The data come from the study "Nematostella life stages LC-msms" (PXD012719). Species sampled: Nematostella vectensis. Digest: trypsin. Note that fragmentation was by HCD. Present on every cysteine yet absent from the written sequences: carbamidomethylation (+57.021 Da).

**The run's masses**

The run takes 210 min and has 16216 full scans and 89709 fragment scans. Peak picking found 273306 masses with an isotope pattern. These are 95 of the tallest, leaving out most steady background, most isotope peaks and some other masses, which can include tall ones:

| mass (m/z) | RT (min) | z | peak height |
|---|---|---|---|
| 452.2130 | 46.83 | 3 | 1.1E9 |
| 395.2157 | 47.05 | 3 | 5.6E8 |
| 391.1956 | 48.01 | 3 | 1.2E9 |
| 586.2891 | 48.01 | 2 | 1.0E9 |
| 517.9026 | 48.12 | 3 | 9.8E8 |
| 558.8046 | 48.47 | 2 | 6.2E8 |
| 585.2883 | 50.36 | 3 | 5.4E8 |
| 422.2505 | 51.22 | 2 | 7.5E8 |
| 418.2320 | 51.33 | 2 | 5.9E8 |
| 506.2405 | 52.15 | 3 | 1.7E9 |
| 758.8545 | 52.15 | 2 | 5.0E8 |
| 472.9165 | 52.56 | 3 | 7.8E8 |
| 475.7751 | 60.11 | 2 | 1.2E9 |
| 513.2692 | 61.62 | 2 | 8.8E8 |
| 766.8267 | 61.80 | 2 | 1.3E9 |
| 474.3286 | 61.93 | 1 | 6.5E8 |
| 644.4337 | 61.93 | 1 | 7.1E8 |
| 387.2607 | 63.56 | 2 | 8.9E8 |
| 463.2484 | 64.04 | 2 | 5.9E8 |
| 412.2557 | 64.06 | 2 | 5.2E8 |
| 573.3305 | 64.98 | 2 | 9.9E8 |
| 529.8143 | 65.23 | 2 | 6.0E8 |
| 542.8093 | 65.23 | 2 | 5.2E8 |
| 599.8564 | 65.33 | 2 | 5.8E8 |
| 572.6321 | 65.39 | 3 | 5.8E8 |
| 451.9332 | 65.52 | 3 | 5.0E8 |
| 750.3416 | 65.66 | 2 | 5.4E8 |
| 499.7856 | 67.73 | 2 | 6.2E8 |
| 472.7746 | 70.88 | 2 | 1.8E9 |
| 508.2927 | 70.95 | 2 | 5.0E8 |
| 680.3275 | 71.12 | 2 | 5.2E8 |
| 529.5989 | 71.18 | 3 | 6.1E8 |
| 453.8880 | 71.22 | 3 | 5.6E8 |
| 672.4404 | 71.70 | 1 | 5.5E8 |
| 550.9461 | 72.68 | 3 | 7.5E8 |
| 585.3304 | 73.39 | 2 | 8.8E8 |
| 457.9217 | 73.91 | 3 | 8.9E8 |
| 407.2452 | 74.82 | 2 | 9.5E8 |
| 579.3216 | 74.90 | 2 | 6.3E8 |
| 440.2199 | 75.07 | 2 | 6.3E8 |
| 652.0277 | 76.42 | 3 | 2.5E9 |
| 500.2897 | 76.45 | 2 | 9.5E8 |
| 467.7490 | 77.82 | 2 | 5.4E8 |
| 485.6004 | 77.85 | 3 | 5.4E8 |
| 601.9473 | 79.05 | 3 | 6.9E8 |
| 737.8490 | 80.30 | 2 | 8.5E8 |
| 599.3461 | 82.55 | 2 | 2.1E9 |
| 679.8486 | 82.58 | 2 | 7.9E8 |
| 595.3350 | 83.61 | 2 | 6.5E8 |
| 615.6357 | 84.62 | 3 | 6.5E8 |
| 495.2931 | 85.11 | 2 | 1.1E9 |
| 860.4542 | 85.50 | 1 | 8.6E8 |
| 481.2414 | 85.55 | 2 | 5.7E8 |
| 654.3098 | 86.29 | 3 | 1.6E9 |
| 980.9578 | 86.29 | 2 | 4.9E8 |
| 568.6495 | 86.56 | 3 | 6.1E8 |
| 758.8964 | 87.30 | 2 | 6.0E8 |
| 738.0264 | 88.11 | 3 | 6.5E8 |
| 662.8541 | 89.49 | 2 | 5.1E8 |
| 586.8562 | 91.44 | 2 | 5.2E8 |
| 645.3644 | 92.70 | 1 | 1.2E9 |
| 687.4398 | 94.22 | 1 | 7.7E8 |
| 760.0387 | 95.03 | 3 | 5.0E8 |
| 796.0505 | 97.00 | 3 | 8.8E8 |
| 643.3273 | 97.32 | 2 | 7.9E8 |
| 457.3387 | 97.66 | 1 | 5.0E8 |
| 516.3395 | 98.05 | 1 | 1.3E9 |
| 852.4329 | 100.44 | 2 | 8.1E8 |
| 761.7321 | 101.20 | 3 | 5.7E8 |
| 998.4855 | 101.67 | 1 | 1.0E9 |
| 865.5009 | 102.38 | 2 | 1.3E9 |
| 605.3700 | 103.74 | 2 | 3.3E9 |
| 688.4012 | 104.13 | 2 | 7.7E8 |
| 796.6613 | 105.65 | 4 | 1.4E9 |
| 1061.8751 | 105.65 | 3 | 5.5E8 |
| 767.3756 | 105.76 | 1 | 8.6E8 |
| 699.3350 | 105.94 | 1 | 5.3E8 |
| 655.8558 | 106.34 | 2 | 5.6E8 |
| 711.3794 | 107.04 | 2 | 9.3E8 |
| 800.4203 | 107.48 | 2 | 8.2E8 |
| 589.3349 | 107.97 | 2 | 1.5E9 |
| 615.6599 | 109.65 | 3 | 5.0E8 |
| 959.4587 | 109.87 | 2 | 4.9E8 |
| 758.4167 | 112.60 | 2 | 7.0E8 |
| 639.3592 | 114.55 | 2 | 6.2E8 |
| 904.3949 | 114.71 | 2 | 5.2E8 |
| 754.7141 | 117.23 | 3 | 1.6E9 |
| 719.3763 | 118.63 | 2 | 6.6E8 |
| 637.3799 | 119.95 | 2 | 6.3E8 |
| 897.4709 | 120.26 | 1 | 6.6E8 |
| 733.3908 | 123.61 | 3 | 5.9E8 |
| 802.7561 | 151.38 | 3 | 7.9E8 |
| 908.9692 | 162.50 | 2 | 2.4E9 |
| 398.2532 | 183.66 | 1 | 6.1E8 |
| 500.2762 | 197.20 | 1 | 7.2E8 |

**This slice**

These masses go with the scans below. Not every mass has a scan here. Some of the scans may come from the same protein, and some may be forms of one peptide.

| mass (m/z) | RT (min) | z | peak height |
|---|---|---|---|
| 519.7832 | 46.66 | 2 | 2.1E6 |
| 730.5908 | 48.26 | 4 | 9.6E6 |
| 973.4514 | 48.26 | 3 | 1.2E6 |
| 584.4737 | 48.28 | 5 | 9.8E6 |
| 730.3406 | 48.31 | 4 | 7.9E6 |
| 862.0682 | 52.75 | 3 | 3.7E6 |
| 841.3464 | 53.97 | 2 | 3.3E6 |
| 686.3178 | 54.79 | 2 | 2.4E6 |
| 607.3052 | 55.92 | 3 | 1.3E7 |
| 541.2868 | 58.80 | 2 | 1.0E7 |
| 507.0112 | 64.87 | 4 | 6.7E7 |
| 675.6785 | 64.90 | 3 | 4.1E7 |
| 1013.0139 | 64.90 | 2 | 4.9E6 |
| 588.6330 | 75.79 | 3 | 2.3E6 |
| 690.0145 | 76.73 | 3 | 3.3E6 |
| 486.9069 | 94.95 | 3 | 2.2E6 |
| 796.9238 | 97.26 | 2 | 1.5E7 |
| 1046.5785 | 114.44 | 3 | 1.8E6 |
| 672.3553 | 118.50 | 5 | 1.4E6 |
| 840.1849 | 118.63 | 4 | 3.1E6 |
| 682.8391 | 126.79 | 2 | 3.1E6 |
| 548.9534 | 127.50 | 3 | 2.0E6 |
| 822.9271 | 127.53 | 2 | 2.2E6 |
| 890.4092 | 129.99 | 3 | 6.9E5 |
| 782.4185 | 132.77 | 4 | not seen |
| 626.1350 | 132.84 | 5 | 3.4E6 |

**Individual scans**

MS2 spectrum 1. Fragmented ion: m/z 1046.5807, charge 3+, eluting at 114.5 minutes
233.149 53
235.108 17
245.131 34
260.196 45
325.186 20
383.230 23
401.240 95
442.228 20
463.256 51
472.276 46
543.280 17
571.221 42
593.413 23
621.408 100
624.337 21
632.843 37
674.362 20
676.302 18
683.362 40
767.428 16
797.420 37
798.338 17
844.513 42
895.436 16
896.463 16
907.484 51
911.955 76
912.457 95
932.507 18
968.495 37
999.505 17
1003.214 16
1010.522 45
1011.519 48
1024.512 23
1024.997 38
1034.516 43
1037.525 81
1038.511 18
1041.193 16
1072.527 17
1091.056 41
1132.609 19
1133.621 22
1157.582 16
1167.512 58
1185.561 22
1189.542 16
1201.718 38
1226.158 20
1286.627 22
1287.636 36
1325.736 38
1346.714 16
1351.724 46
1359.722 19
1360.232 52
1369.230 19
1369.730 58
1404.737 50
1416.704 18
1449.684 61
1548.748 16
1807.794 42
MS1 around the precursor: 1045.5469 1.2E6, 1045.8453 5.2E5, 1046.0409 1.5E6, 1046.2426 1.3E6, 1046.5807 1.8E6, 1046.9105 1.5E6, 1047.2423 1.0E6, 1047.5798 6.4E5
First choice: unidentified

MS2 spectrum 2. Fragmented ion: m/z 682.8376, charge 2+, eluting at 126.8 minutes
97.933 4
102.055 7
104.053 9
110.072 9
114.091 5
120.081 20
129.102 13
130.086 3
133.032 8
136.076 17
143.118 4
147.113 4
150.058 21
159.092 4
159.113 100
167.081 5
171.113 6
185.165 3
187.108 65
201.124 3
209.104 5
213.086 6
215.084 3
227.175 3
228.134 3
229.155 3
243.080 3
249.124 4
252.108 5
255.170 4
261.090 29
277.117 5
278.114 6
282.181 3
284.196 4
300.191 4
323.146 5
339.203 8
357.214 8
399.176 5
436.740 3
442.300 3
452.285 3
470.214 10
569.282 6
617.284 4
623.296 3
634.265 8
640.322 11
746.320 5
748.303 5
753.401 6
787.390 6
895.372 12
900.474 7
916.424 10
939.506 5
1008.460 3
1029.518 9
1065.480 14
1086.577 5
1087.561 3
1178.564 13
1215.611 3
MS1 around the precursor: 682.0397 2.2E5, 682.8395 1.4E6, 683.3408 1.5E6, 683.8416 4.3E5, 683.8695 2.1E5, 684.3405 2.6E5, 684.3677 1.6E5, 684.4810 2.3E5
First choice: SVLGLFNHAFEM (0.99)
Identified fragments: 102.055 = imm E; 104.053 = imm M; 110.072 = imm H; 120.081 = imm F; 143.118 = internal-LG-CO; 150.058 = y1; 159.113 = a2; 171.113 = internal-LG; 187.108 = b2; 209.104 = internal-HA; 249.124 = internal-FE-CO; 252.108 = internal-NH; 261.090 = y2-H2O; 277.117 = internal-FE; 282.181 = b3-H2O; 284.196 = internal-LGL; 300.191 = b3; 323.146 = internal-NHA; 339.203 = b4-H2O; 357.214 = b4; 399.176 = internal-FNH; 452.285 = b5-H2O; 470.214 = internal-FNHA; 634.265 = y5; 748.303 = y6; 895.372 = y7; 939.506 = b9; 1008.460 = y8; 1065.480 = y9; 1086.577 = b10; 1178.564 = y10; 1215.611 = b11

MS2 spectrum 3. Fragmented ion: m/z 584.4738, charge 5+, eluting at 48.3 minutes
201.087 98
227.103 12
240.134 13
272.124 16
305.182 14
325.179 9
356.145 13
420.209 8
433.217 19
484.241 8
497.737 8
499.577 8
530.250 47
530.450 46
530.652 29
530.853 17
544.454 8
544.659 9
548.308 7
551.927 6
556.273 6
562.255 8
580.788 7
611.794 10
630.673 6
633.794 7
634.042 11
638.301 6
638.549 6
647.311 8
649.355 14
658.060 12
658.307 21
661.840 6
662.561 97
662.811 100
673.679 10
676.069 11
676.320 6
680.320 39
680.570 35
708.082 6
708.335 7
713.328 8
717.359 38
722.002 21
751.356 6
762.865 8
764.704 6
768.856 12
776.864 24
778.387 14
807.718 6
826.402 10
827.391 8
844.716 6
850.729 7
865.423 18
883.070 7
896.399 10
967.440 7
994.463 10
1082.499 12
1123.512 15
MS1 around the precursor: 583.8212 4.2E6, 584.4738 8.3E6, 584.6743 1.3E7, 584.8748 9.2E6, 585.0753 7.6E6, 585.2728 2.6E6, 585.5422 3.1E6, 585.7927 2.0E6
First choice: AEAPEEKPAEDSKDQAVEESETKDASK (0.99)
Identified fragments: 201.087 = b2; 272.124 = b3; 305.182 = y3; 325.179 = y6^2; 356.145 = internal-PEE; 420.209 = y4; 433.217 = y8^2; 484.241 = internal-PEEK; 497.737 = y9^2; 530.250 = y24^5; 530.450 = y24^5 iso1; 530.652 = y24^5 iso2; 530.853 = y24^5 iso3; 544.454 = y25^5; 544.659 = y25^5 iso1; 548.308 = y5; 562.255 = y10^2; 611.794 = y11^2; 638.301 = y12-H2O^2; 647.311 = y12^2; 649.355 = y6; 722.002 = y20^3; 764.704 = y21^3; 768.856 = y14^2; 778.387 = y7; 807.718 = y22^3; 850.729 = y23^3; 865.423 = y8; 883.070 = y24^3; 994.463 = y9; 1082.499 = y20^2; 1123.512 = y10

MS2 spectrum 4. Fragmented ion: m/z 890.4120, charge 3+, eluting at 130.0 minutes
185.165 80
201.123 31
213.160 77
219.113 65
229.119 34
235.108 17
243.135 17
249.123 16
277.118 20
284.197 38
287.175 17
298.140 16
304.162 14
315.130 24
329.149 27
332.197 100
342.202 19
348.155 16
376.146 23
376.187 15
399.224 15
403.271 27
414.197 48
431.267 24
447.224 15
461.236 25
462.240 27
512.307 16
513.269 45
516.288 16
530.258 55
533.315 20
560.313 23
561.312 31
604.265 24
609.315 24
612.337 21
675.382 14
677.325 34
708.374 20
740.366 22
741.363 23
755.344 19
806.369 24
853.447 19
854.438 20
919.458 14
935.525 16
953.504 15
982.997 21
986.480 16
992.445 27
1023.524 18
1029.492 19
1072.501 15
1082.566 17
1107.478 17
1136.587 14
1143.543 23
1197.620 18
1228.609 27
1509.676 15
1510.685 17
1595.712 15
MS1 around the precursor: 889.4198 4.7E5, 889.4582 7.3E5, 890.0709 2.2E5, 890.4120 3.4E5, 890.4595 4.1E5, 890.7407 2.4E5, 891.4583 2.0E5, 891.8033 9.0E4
First choice: SLLEQCNNLPYDLDWEFPEER picked at isotope +2 (0.90)
Identified fragments: 201.123 = b2; 304.162 = y2; 530.258 = y4; 677.325 = y5; 806.369 = y6; 992.445 = y7; 1072.501 = b9; 1107.478 = y8; 1595.712 = y12

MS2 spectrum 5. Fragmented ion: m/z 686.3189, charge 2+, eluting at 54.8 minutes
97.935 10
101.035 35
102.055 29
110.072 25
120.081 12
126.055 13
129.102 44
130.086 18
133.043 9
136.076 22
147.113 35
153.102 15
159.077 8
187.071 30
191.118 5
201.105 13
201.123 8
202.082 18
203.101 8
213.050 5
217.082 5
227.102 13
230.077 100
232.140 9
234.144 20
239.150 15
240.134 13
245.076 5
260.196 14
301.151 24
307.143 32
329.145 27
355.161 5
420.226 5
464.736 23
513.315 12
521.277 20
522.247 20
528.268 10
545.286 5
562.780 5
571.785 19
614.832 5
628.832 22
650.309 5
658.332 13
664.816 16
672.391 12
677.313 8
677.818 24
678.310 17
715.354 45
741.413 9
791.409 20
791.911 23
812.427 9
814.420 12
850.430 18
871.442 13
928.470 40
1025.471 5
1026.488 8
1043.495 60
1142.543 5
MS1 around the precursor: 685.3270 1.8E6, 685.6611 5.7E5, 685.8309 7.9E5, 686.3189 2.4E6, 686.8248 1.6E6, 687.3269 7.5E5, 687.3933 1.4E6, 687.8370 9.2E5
First choice: [Carbamyl]-GEVDGGVGHTLCK (0.85)
Identified fragments: 101.035 = b1; 102.055 = imm E; 110.072 = imm H; 129.102 = y1-H2O; 130.086 = y1-NH3; 133.043 = imm C(cam); 147.113 = y1; 202.082 = a2; 230.077 = b2; 301.151 = a3; 307.143 = y2; 329.145 = b3; 420.226 = y3; 464.736 = y9^2; 521.277 = y4; 522.247 = y10^2; 562.780 = y11-H2O^2; 571.785 = y11^2; 658.332 = y5; 677.313 = prec-H2O^2; 715.354 = y6; 814.420 = y7; 871.442 = y8; 928.470 = y9; 1025.471 = y10-H2O; 1043.495 = y10

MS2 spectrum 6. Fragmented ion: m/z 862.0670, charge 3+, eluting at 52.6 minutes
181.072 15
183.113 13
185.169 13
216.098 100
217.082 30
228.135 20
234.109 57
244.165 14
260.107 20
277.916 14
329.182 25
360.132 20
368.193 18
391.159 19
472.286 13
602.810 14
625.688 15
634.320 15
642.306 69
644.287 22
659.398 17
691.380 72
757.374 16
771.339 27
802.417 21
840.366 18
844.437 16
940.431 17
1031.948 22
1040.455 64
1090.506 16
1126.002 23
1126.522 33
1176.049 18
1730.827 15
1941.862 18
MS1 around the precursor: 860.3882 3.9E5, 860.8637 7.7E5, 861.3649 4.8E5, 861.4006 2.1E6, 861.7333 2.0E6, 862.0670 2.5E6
First choice: KAEPSEPADDKQDEPN[Deamidated]GAAEVAVQS picked at isotope +1 (0.40) / KAEPSEPADDKQDEPNGAAEVAVQS picked at isotope +2 (0.35) / KAEPSEPADDKQ[Deamidated]DEPNGAAEVAVQS picked at isotope +1 (0.15)
The 1 Da shift has two readings: isotope or deamidation.
Identified fragments for the first candidate: 183.113 = b2-NH3; 216.098 = y2-H2O; 217.082 = y2-NH3; 228.135 = internal-VQ; 234.109 = y2; 329.182 = b3; 642.306 = b6; 757.374 = y8-NH3; 1031.948 = b20-H2O^2; 1040.455 = b10; 1126.002 = b22^2; 1941.862 = y19

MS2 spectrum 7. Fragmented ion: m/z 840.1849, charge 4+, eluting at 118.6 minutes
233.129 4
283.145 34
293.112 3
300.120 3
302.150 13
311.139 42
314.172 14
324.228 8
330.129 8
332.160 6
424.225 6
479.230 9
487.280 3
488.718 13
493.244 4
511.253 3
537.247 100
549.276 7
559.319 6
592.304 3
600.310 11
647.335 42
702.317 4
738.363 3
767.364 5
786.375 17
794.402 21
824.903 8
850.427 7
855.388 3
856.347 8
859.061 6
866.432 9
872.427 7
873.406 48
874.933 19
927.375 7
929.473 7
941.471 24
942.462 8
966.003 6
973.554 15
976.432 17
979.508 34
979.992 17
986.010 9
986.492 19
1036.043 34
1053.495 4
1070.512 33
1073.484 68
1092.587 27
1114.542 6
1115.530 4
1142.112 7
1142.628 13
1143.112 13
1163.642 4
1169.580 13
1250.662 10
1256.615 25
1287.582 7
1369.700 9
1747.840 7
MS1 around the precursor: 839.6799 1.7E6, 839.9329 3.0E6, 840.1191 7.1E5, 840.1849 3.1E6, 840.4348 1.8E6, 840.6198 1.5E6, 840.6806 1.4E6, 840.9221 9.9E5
First choice: TLMGSVSDYVLHHAHVPIIIVPPCNCQVAK picked at isotope +2 (0.90)
Identified fragments: 302.150 = internal-LMG; 324.228 = internal-PII; 487.280 = internal-VLHH; 488.718 = y8^2; 537.247 = y9^2; 702.317 = y6-NH3; 824.903 = b15^2; 976.432 = y8; 979.508 = b18^2; 1036.043 = b19^2; 1053.495 = b10; 1073.484 = y9; 1092.587 = b20^2; 1142.112 = b21^2; 1747.840 = b16

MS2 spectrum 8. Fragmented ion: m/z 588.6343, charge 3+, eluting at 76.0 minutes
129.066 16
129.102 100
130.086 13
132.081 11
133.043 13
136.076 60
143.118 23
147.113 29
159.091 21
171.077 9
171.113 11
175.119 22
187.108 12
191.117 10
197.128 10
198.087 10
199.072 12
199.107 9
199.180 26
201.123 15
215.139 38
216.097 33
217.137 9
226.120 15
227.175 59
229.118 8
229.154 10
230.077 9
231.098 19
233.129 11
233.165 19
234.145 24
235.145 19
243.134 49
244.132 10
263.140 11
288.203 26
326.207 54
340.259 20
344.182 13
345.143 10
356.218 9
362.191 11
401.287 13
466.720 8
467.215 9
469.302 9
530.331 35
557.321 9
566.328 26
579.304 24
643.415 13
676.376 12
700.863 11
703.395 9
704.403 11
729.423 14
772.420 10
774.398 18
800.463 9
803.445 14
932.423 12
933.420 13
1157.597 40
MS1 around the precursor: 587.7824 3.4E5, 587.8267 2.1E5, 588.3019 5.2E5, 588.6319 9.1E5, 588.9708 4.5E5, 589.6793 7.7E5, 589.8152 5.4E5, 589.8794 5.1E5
First choice: TNFDKPEQCIELIR picked at isotope +1 (0.99)
Identified fragments: 133.043 = imm C(cam); 175.119 = y1; 198.087 = b2-H2O; 199.072 = b2-NH3; 216.097 = b2; 288.203 = y2; 356.218 = internal-IEL; 401.287 = y3; 469.302 = internal-IELI; 530.331 = y4; 579.304 = y9^2; 643.415 = y5; 700.863 = y11^2; 774.398 = y12^2; 803.445 = y6; 1157.597 = y9

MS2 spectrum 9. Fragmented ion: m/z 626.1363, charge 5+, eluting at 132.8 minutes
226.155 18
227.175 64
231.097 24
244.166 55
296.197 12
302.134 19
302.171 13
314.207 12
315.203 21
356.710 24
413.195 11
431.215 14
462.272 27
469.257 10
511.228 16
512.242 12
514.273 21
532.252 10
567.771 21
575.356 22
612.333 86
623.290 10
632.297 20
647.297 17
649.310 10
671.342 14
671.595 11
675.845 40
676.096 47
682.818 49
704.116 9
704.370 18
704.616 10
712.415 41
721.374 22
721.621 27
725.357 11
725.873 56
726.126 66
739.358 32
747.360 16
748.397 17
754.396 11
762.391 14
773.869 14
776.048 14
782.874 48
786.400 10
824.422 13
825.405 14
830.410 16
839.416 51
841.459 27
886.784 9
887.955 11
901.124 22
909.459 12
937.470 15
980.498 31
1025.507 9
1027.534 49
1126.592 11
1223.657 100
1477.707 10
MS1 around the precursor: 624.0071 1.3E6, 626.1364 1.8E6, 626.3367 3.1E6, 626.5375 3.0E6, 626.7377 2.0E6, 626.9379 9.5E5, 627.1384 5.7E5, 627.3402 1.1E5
First choice: LLSLTELCHAITHTEAIPVWEHIFAPK (0.99)
Identified fragments: 226.155 = y2-H2O; 227.175 = b2; 244.166 = y2; 296.197 = b3-H2O; 302.134 = internal-TEA; 302.171 = internal-SLT; 314.207 = b3; 315.203 = y3; 356.710 = y6^2; 431.215 = internal-SLTE; 462.272 = y4; 469.257 = internal-HIFA; 514.273 = y8^2; 575.356 = y5; 612.333 = y10^2; 649.310 = internal-PVWEH; 712.415 = y6; 762.391 = internal-PVWEHI; 786.400 = y20^3; 841.459 = y7; 1027.534 = y8; 1223.657 = y10

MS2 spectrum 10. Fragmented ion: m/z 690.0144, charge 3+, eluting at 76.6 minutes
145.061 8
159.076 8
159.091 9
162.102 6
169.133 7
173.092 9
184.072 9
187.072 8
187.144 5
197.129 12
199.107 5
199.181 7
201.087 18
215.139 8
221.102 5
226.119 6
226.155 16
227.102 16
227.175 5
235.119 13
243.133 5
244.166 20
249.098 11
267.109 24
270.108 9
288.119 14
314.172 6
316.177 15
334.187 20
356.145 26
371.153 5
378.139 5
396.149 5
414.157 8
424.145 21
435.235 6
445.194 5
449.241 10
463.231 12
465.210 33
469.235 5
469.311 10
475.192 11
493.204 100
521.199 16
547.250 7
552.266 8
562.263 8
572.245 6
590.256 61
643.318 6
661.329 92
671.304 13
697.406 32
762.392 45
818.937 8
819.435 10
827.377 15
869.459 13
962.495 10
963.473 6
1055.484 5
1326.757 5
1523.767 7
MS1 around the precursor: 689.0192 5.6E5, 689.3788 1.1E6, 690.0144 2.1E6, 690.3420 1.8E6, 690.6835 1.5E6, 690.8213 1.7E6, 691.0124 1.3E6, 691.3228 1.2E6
First choice: [Carbamyl]-TGETLPEIEDKDPMPKPK (0.30)
Identified fragments: 145.061 = b1; 184.072 = b2-H2O; 226.155 = y2-H2O; 244.166 = y2; 414.157 = b4-H2O; 469.311 = y4; 697.406 = y6; 762.392 = y13^2; 818.937 = y14^2; 819.435 = y14^2 iso1; 869.459 = y15^2; 962.495 = y17^2; 1523.767 = y13

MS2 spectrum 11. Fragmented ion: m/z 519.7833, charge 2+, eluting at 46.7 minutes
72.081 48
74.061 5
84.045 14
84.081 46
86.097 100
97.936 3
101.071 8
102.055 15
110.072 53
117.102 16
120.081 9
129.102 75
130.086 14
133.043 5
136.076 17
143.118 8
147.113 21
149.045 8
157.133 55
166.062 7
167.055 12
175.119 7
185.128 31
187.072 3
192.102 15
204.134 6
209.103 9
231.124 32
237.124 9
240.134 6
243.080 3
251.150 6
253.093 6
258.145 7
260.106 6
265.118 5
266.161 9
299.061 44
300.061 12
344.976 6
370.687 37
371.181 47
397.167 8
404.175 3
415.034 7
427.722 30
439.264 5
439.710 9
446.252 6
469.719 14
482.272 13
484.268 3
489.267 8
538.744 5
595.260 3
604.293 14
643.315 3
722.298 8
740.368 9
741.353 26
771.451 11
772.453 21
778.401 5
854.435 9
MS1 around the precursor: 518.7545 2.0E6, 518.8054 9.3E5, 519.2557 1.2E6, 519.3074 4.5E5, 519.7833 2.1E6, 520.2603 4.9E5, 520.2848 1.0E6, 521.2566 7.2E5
First choice: AIIHDVNEK (0.99)
Identified fragments: 72.081 = imm V; 84.045 = imm E-H2O; 84.081 = imm K-NH3; 86.097 = imm L/I; 102.055 = imm E; 110.072 = imm H; 129.102 = y1-H2O; 130.086 = y1-NH3; 147.113 = y1; 157.133 = a2; 185.128 = b2; 251.150 = internal-IH; 253.093 = internal-HD; 258.145 = y2-H2O; 371.181 = y6^2; 427.722 = y7^2; 484.268 = y8^2; 489.267 = y4; 604.293 = y5; 741.353 = y6; 854.435 = y7

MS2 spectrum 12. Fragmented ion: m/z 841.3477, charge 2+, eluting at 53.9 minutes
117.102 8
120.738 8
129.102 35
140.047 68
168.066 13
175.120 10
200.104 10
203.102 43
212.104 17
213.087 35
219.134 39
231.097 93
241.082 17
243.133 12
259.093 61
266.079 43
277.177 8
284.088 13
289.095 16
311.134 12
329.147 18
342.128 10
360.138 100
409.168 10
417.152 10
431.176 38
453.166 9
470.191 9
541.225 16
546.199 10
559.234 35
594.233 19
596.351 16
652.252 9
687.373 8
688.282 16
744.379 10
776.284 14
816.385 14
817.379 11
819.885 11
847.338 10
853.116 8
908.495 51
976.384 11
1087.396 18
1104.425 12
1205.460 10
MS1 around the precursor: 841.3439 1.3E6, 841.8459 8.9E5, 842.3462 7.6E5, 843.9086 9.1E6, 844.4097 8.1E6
First choice: TEEAQECQQTEEIS (0.99)
Identified fragments: 200.104 = internal-AQ; 203.102 = a2; 213.087 = b2-H2O; 219.134 = y2; 231.097 = b2; 241.082 = internal-EE-H2O; 243.133 = internal-EI; 259.093 = internal-EE; 289.095 = internal-CQ; 311.134 = internal-EAQ-H2O; 329.147 = internal-EAQ; 342.128 = b3-H2O; 360.138 = b3; 417.152 = internal-CQQ; 431.176 = b4; 541.225 = b5-H2O; 546.199 = internal-QECQ; 559.234 = b5; 688.282 = b6; 1087.396 = b9-NH3; 1104.425 = b9

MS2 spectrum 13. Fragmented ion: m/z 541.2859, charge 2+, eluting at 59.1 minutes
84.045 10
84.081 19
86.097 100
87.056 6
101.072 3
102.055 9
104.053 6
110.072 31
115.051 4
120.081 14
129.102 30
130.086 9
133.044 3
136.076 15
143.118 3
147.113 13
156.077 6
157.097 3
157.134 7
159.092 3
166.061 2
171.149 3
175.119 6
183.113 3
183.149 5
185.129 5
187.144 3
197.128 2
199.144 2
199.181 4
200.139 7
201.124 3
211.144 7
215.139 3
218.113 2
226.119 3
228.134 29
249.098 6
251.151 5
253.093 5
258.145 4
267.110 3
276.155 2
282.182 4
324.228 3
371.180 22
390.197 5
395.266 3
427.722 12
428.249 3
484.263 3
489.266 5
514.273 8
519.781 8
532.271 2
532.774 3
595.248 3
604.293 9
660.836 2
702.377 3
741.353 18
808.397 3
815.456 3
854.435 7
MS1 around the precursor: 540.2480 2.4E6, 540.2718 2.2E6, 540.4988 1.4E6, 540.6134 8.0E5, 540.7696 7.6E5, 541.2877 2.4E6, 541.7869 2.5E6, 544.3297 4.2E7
Against scan 11, this peptide measures about 43.01 Da heavier. Shared peaks include scan 11's y1, y4, y5, y6, y6^2, y7, y7^2 and y8^2. Moved by the same mass: scan 11's b2 to 228.134.
First choice: [Carbamyl]-AIIHDVNEK (0.90)
Identified fragments: 84.045 = imm E-H2O; 84.081 = imm K-NH3; 86.097 = imm L/I; 87.056 = a1; 102.055 = imm E; 110.072 = imm H; 115.051 = b1; 129.102 = y1-H2O; 130.086 = y1-NH3; 147.113 = y1; 200.139 = a2; 228.134 = b2; 251.151 = internal-IH; 253.093 = internal-HD; 258.145 = y2-H2O; 276.155 = y2; 371.180 = y6^2; 390.197 = y3; 427.722 = y7^2; 484.263 = y8^2; 489.266 = y4; 532.774 = prec-NH3^2; 604.293 = y5; 741.353 = y6; 854.435 = y7

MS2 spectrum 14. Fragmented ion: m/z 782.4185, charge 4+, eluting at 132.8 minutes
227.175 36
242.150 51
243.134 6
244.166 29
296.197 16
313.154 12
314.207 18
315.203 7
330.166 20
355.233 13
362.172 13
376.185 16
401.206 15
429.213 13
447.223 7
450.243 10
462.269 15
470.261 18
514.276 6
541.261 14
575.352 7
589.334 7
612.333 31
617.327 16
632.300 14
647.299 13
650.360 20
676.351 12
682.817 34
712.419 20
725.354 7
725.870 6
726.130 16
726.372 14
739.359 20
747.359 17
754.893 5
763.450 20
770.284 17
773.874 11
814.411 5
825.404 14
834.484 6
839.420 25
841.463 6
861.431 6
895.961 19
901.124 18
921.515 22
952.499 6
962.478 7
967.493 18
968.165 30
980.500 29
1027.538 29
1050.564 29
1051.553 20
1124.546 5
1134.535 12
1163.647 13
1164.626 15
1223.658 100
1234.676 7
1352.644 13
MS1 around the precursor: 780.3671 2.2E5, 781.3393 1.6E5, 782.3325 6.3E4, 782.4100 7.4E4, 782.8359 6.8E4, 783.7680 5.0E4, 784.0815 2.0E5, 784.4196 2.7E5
The same neutral mass as scan 9, in a different charge state and at about the same time. The peaks in common include scan 9's y4, y5, y6, y7, y8, y8^2, y10 and y10^2.
First choice: LLSLTELCHAITHTEAIPVWEHIFAPK (0.90)
Identified fragments: 227.175 = b2; 244.166 = y2; 296.197 = b3-H2O; 314.207 = b3; 315.203 = y3; 462.269 = y4; 514.276 = y8^2; 575.352 = y5; 612.333 = y10^2; 712.419 = y6; 725.870 = y25^4; 841.463 = y7; 895.961 = b16^2; 952.499 = b17^2; 967.493 = y25^3; 1027.538 = y8; 1050.564 = b19^2; 1223.658 = y10

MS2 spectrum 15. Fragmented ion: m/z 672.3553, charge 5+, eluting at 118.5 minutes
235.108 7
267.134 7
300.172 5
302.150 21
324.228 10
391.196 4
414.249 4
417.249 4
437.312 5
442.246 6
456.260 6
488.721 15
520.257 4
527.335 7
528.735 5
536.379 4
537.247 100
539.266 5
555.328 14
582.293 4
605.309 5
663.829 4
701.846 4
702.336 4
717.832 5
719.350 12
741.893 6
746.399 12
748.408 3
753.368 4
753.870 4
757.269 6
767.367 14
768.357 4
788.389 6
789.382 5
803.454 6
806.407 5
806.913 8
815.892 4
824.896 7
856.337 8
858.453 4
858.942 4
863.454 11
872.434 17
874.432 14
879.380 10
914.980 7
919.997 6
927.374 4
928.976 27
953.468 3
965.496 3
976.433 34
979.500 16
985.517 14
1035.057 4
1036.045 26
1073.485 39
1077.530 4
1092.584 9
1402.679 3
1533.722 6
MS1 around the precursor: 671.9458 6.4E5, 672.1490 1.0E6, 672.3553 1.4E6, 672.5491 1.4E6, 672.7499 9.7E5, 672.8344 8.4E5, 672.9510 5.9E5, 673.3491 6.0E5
First choice: TLMGSVSDYVLHHAHVPIIIVPPCNCQVAK picked at isotope +2 (0.90)
Identified fragments: 324.228 = internal-PII; 437.312 = internal-PIII; 488.721 = y8^2; 528.735 = y9-NH3^2; 536.379 = internal-PIIIV; 537.247 = y9^2; 605.309 = y5; 719.350 = y6; 815.892 = b15-H2O^2; 824.896 = b15^2; 874.432 = b16^2; 879.380 = y7; 976.433 = y8; 979.500 = b18^2; 1036.045 = b19^2; 1073.485 = y9; 1092.584 = b20^2

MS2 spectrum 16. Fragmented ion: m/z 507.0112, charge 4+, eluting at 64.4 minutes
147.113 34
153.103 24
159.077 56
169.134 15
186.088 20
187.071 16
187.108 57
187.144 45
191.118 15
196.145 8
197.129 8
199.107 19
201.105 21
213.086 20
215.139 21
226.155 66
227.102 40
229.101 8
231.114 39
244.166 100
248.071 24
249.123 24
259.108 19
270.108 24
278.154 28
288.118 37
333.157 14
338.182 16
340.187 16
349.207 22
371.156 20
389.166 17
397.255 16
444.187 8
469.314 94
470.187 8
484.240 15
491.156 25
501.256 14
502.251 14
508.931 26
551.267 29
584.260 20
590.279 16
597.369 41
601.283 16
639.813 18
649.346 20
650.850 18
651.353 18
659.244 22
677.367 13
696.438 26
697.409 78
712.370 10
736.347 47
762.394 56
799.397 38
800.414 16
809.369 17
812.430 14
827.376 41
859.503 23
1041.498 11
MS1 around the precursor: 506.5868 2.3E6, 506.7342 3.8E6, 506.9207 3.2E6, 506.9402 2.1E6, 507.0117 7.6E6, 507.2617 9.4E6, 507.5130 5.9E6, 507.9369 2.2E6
First choice: TGETLPEIEDKDPMPKPK (0.99)
Identified fragments: 147.113 = y1; 159.077 = b2; 226.155 = y2-H2O; 244.166 = y2; 270.108 = b3-H2O; 288.118 = b3; 340.187 = internal-LPE; 349.207 = y6^2; 371.156 = b4-H2O; 389.166 = b4; 469.314 = y4; 484.240 = b5-H2O; 502.251 = b5; 584.260 = internal-PEIED; 649.346 = y11^2; 697.409 = y6; 762.394 = y13^2; 812.430 = y7

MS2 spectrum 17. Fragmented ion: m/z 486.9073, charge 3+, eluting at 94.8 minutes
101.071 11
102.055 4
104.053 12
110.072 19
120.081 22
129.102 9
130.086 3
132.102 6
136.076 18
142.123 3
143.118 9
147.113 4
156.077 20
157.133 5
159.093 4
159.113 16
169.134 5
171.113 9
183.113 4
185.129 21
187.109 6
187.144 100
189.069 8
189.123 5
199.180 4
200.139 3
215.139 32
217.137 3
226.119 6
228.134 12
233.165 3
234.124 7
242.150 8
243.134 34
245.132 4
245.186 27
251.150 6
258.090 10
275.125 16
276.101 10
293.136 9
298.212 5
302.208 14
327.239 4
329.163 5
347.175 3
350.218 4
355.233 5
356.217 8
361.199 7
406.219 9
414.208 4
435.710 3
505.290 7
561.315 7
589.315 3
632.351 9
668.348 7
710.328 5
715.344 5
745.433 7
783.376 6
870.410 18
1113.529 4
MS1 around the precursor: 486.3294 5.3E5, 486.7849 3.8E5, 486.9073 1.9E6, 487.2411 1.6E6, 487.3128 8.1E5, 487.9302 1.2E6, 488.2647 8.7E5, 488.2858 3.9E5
First choice: TLMGSVSDYVLHH (0.99)
Identified fragments: 104.053 = imm M; 110.072 = imm H; 136.076 = imm Y; 156.077 = y1; 187.144 = a2; 215.139 = b2; 258.090 = internal-MGS-H2O; 275.125 = y2-H2O; 276.101 = internal-MGS; 293.136 = y2; 350.218 = internal-VLH; 406.219 = y3; 435.710 = y7^2; 505.290 = y4; 668.348 = y5; 783.376 = y6; 870.410 = y7; 1113.529 = y10

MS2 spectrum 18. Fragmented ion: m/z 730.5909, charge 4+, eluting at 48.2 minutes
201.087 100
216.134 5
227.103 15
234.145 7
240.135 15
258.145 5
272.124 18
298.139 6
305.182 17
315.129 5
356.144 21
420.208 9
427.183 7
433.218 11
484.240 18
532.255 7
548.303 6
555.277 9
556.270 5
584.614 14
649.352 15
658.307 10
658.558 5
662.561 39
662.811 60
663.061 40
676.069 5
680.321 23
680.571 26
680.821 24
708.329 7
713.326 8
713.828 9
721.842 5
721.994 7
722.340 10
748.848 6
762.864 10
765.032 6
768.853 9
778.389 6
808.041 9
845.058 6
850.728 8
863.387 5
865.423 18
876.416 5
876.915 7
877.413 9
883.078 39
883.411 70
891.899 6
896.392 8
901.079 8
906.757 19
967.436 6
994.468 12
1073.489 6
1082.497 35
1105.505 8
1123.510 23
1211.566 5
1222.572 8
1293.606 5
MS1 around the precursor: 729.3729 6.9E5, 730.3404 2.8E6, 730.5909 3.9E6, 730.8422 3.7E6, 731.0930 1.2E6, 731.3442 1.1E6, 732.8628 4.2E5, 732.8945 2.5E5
First choice: AEAPEEKPAEDSKDQAVEESETKDASK picked at isotope +1 (0.99)
Identified fragments: 201.087 = b2; 216.134 = y2-H2O; 227.103 = internal-PE; 234.145 = y2; 240.135 = internal-EK-H2O; 258.145 = internal-EK; 272.124 = b3; 298.139 = internal-EAP; 305.182 = y3; 315.129 = internal-DQA; 356.144 = internal-PEE; 420.208 = y4; 427.183 = internal-EAPE; 433.218 = y8^2; 484.240 = internal-PEEK; 548.303 = y5; 584.614 = y16^3; 649.352 = y6; 662.561 = y24^4; 662.811 = y24^4 iso1; 663.061 = y24^4 iso2; 680.321 = y25^4; 680.571 = y25^4 iso1; 680.821 = y25^4 iso2; 721.994 = y20^3; 768.853 = y14^2; 778.389 = y7; 850.728 = y23^3; 865.423 = y8; 876.416 = y16^2; 876.915 = y16^2 iso1; 877.413 = y16^2 iso2; 883.078 = y24^3; 883.411 = y24^3 iso1; 906.757 = y25^3; 994.468 = y9; 1073.489 = y20-H2O^2; 1082.497 = y20^2; 1105.505 = y10-H2O; 1123.510 = y10; 1222.572 = y11; 1293.606 = y12

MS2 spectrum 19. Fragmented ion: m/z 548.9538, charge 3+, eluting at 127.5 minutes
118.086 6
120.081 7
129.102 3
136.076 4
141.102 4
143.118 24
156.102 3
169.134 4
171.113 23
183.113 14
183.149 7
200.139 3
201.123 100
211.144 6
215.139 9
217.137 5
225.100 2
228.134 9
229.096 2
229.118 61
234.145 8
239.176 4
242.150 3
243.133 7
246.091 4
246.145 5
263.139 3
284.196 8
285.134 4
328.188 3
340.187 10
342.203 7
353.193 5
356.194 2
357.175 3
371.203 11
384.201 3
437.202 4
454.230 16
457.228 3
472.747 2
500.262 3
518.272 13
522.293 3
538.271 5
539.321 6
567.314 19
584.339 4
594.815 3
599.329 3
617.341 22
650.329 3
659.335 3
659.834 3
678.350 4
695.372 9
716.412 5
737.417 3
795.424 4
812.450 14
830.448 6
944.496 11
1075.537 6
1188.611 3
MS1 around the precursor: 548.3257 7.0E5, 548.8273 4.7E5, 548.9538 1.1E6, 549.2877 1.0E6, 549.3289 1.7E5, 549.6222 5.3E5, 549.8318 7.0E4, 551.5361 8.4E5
First choice: DLVELMNNVVFHSK (0.99)
Identified fragments: 120.081 = imm F; 129.102 = y1-H2O; 201.123 = a2; 215.139 = internal-EL-CO; 225.100 = internal-HS; 229.118 = b2; 234.145 = y2; 243.133 = internal-EL; 246.091 = internal-MN; 285.134 = internal-FH; 328.188 = b3; 342.203 = internal-LVE; 353.193 = y3-H2O; 371.203 = y3; 384.201 = internal-VFH; 457.228 = b4; 472.747 = y8^2; 500.262 = y4-H2O; 518.272 = y4; 538.271 = y9^2; 594.815 = y10^2; 599.329 = y5-H2O; 617.341 = y5; 650.329 = y11-H2O^2; 659.335 = y11^2; 659.834 = y11^2 iso1; 716.412 = y6; 830.448 = y7; 944.496 = y8; 1075.537 = y9; 1188.611 = y10

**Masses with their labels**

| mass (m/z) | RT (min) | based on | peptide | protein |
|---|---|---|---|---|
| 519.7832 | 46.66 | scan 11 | AIIHDVNEK | UspA domain-containing protein (A7RI05) |
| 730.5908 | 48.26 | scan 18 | AEAPEEKPAEDSKDQAVEESETKDASK picked at isotope +1 | Uncharacterized protein (A7T099) |
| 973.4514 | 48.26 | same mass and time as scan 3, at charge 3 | AEAPEEKPAEDSKDQAVEESETKDASK | Uncharacterized protein (A7T099) |
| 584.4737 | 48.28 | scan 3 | AEAPEEKPAEDSKDQAVEESETKDASK | Uncharacterized protein (A7T099) |
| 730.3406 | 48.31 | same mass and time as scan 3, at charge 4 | AEAPEEKPAEDSKDQAVEESETKDASK | Uncharacterized protein (A7T099) |
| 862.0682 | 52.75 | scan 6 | KAEPSEPADDKQDEPN[Deamidated]GAAEVAVQS picked at isotope +1 (uncertain) | Uncharacterized protein (A7T099) |
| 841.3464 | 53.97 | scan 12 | TEEAQECQQTEEIS | UspA domain-containing protein (A7RI05) |
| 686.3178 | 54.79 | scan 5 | [Carbamyl]-GEVDGGVGHTLCK | UspA domain-containing protein (A7RI05) |
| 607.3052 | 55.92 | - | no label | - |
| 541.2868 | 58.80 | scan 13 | [Carbamyl]-AIIHDVNEK | UspA domain-containing protein (A7RI05) |
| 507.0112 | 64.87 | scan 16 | TGETLPEIEDKDPMPKPK | Uncharacterized protein (A7T099) |
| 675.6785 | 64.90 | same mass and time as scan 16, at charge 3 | TGETLPEIEDKDPMPKPK | Uncharacterized protein (A7T099) |
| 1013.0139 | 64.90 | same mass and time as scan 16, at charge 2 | TGETLPEIEDKDPMPKPK | Uncharacterized protein (A7T099) |
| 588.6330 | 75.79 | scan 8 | TNFDKPEQCIELIR picked at isotope +1 | napA |
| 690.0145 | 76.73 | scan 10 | [Carbamyl]-TGETLPEIEDKDPMPKPK (only a guess) | Uncharacterized protein (A7T099), if the peptide is right |
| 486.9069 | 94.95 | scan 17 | TLMGSVSDYVLHH | UspA domain-containing protein (A7RI05) |
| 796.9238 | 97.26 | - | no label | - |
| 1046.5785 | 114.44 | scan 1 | no label | - |
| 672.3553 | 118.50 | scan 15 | TLMGSVSDYVLHHAHVPIIIVPPCNCQVAK picked at isotope +2 | UspA domain-containing protein (A7RI05) |
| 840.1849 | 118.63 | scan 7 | TLMGSVSDYVLHHAHVPIIIVPPCNCQVAK picked at isotope +2 | UspA domain-containing protein (A7RI05) |
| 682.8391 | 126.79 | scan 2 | SVLGLFNHAFEM | napA |
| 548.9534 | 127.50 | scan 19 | DLVELMNNVVFHSK | napA |
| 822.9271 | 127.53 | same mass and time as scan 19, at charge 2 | DLVELMNNVVFHSK | napA |
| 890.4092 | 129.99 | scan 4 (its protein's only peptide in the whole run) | SLLEQCNNLPYDLDWEFPEER picked at isotope +2 | Protein kinase domain-containing protein (A7RVU0) (rests on one peptide) |
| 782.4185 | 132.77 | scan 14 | LLSLTELCHAITHTEAIPVWEHIFAPK | napA |
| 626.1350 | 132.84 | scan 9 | LLSLTELCHAITHTEAIPVWEHIFAPK | napA |

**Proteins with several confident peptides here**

- Scans 2, 8, 9, 14 and 19: 4 peptides of Nck-associated protein 1 homolog (napA, A7RU46). These scans cover residues 152-163, 510-523, 679-705 and 879-892 of its 1120 residues.
- Scans 3, 6, 16 and 18: 3 peptides of Uncharacterized protein (NEMVEDRAFT_v1g248322, A7T099). These scans cover residues 18-44, 92-109 and 116-140 of its 140 residues. Scan 10 may belong here too.
- Scans 5, 7, 11, 12, 13, 15 and 17: 5 peptides of UspA domain-containing protein (NEMVEDRAFT_v1g197410, A7RI05). These scans cover residues 68-76, 104-116, 139-168 and 175-188 of its 188 residues.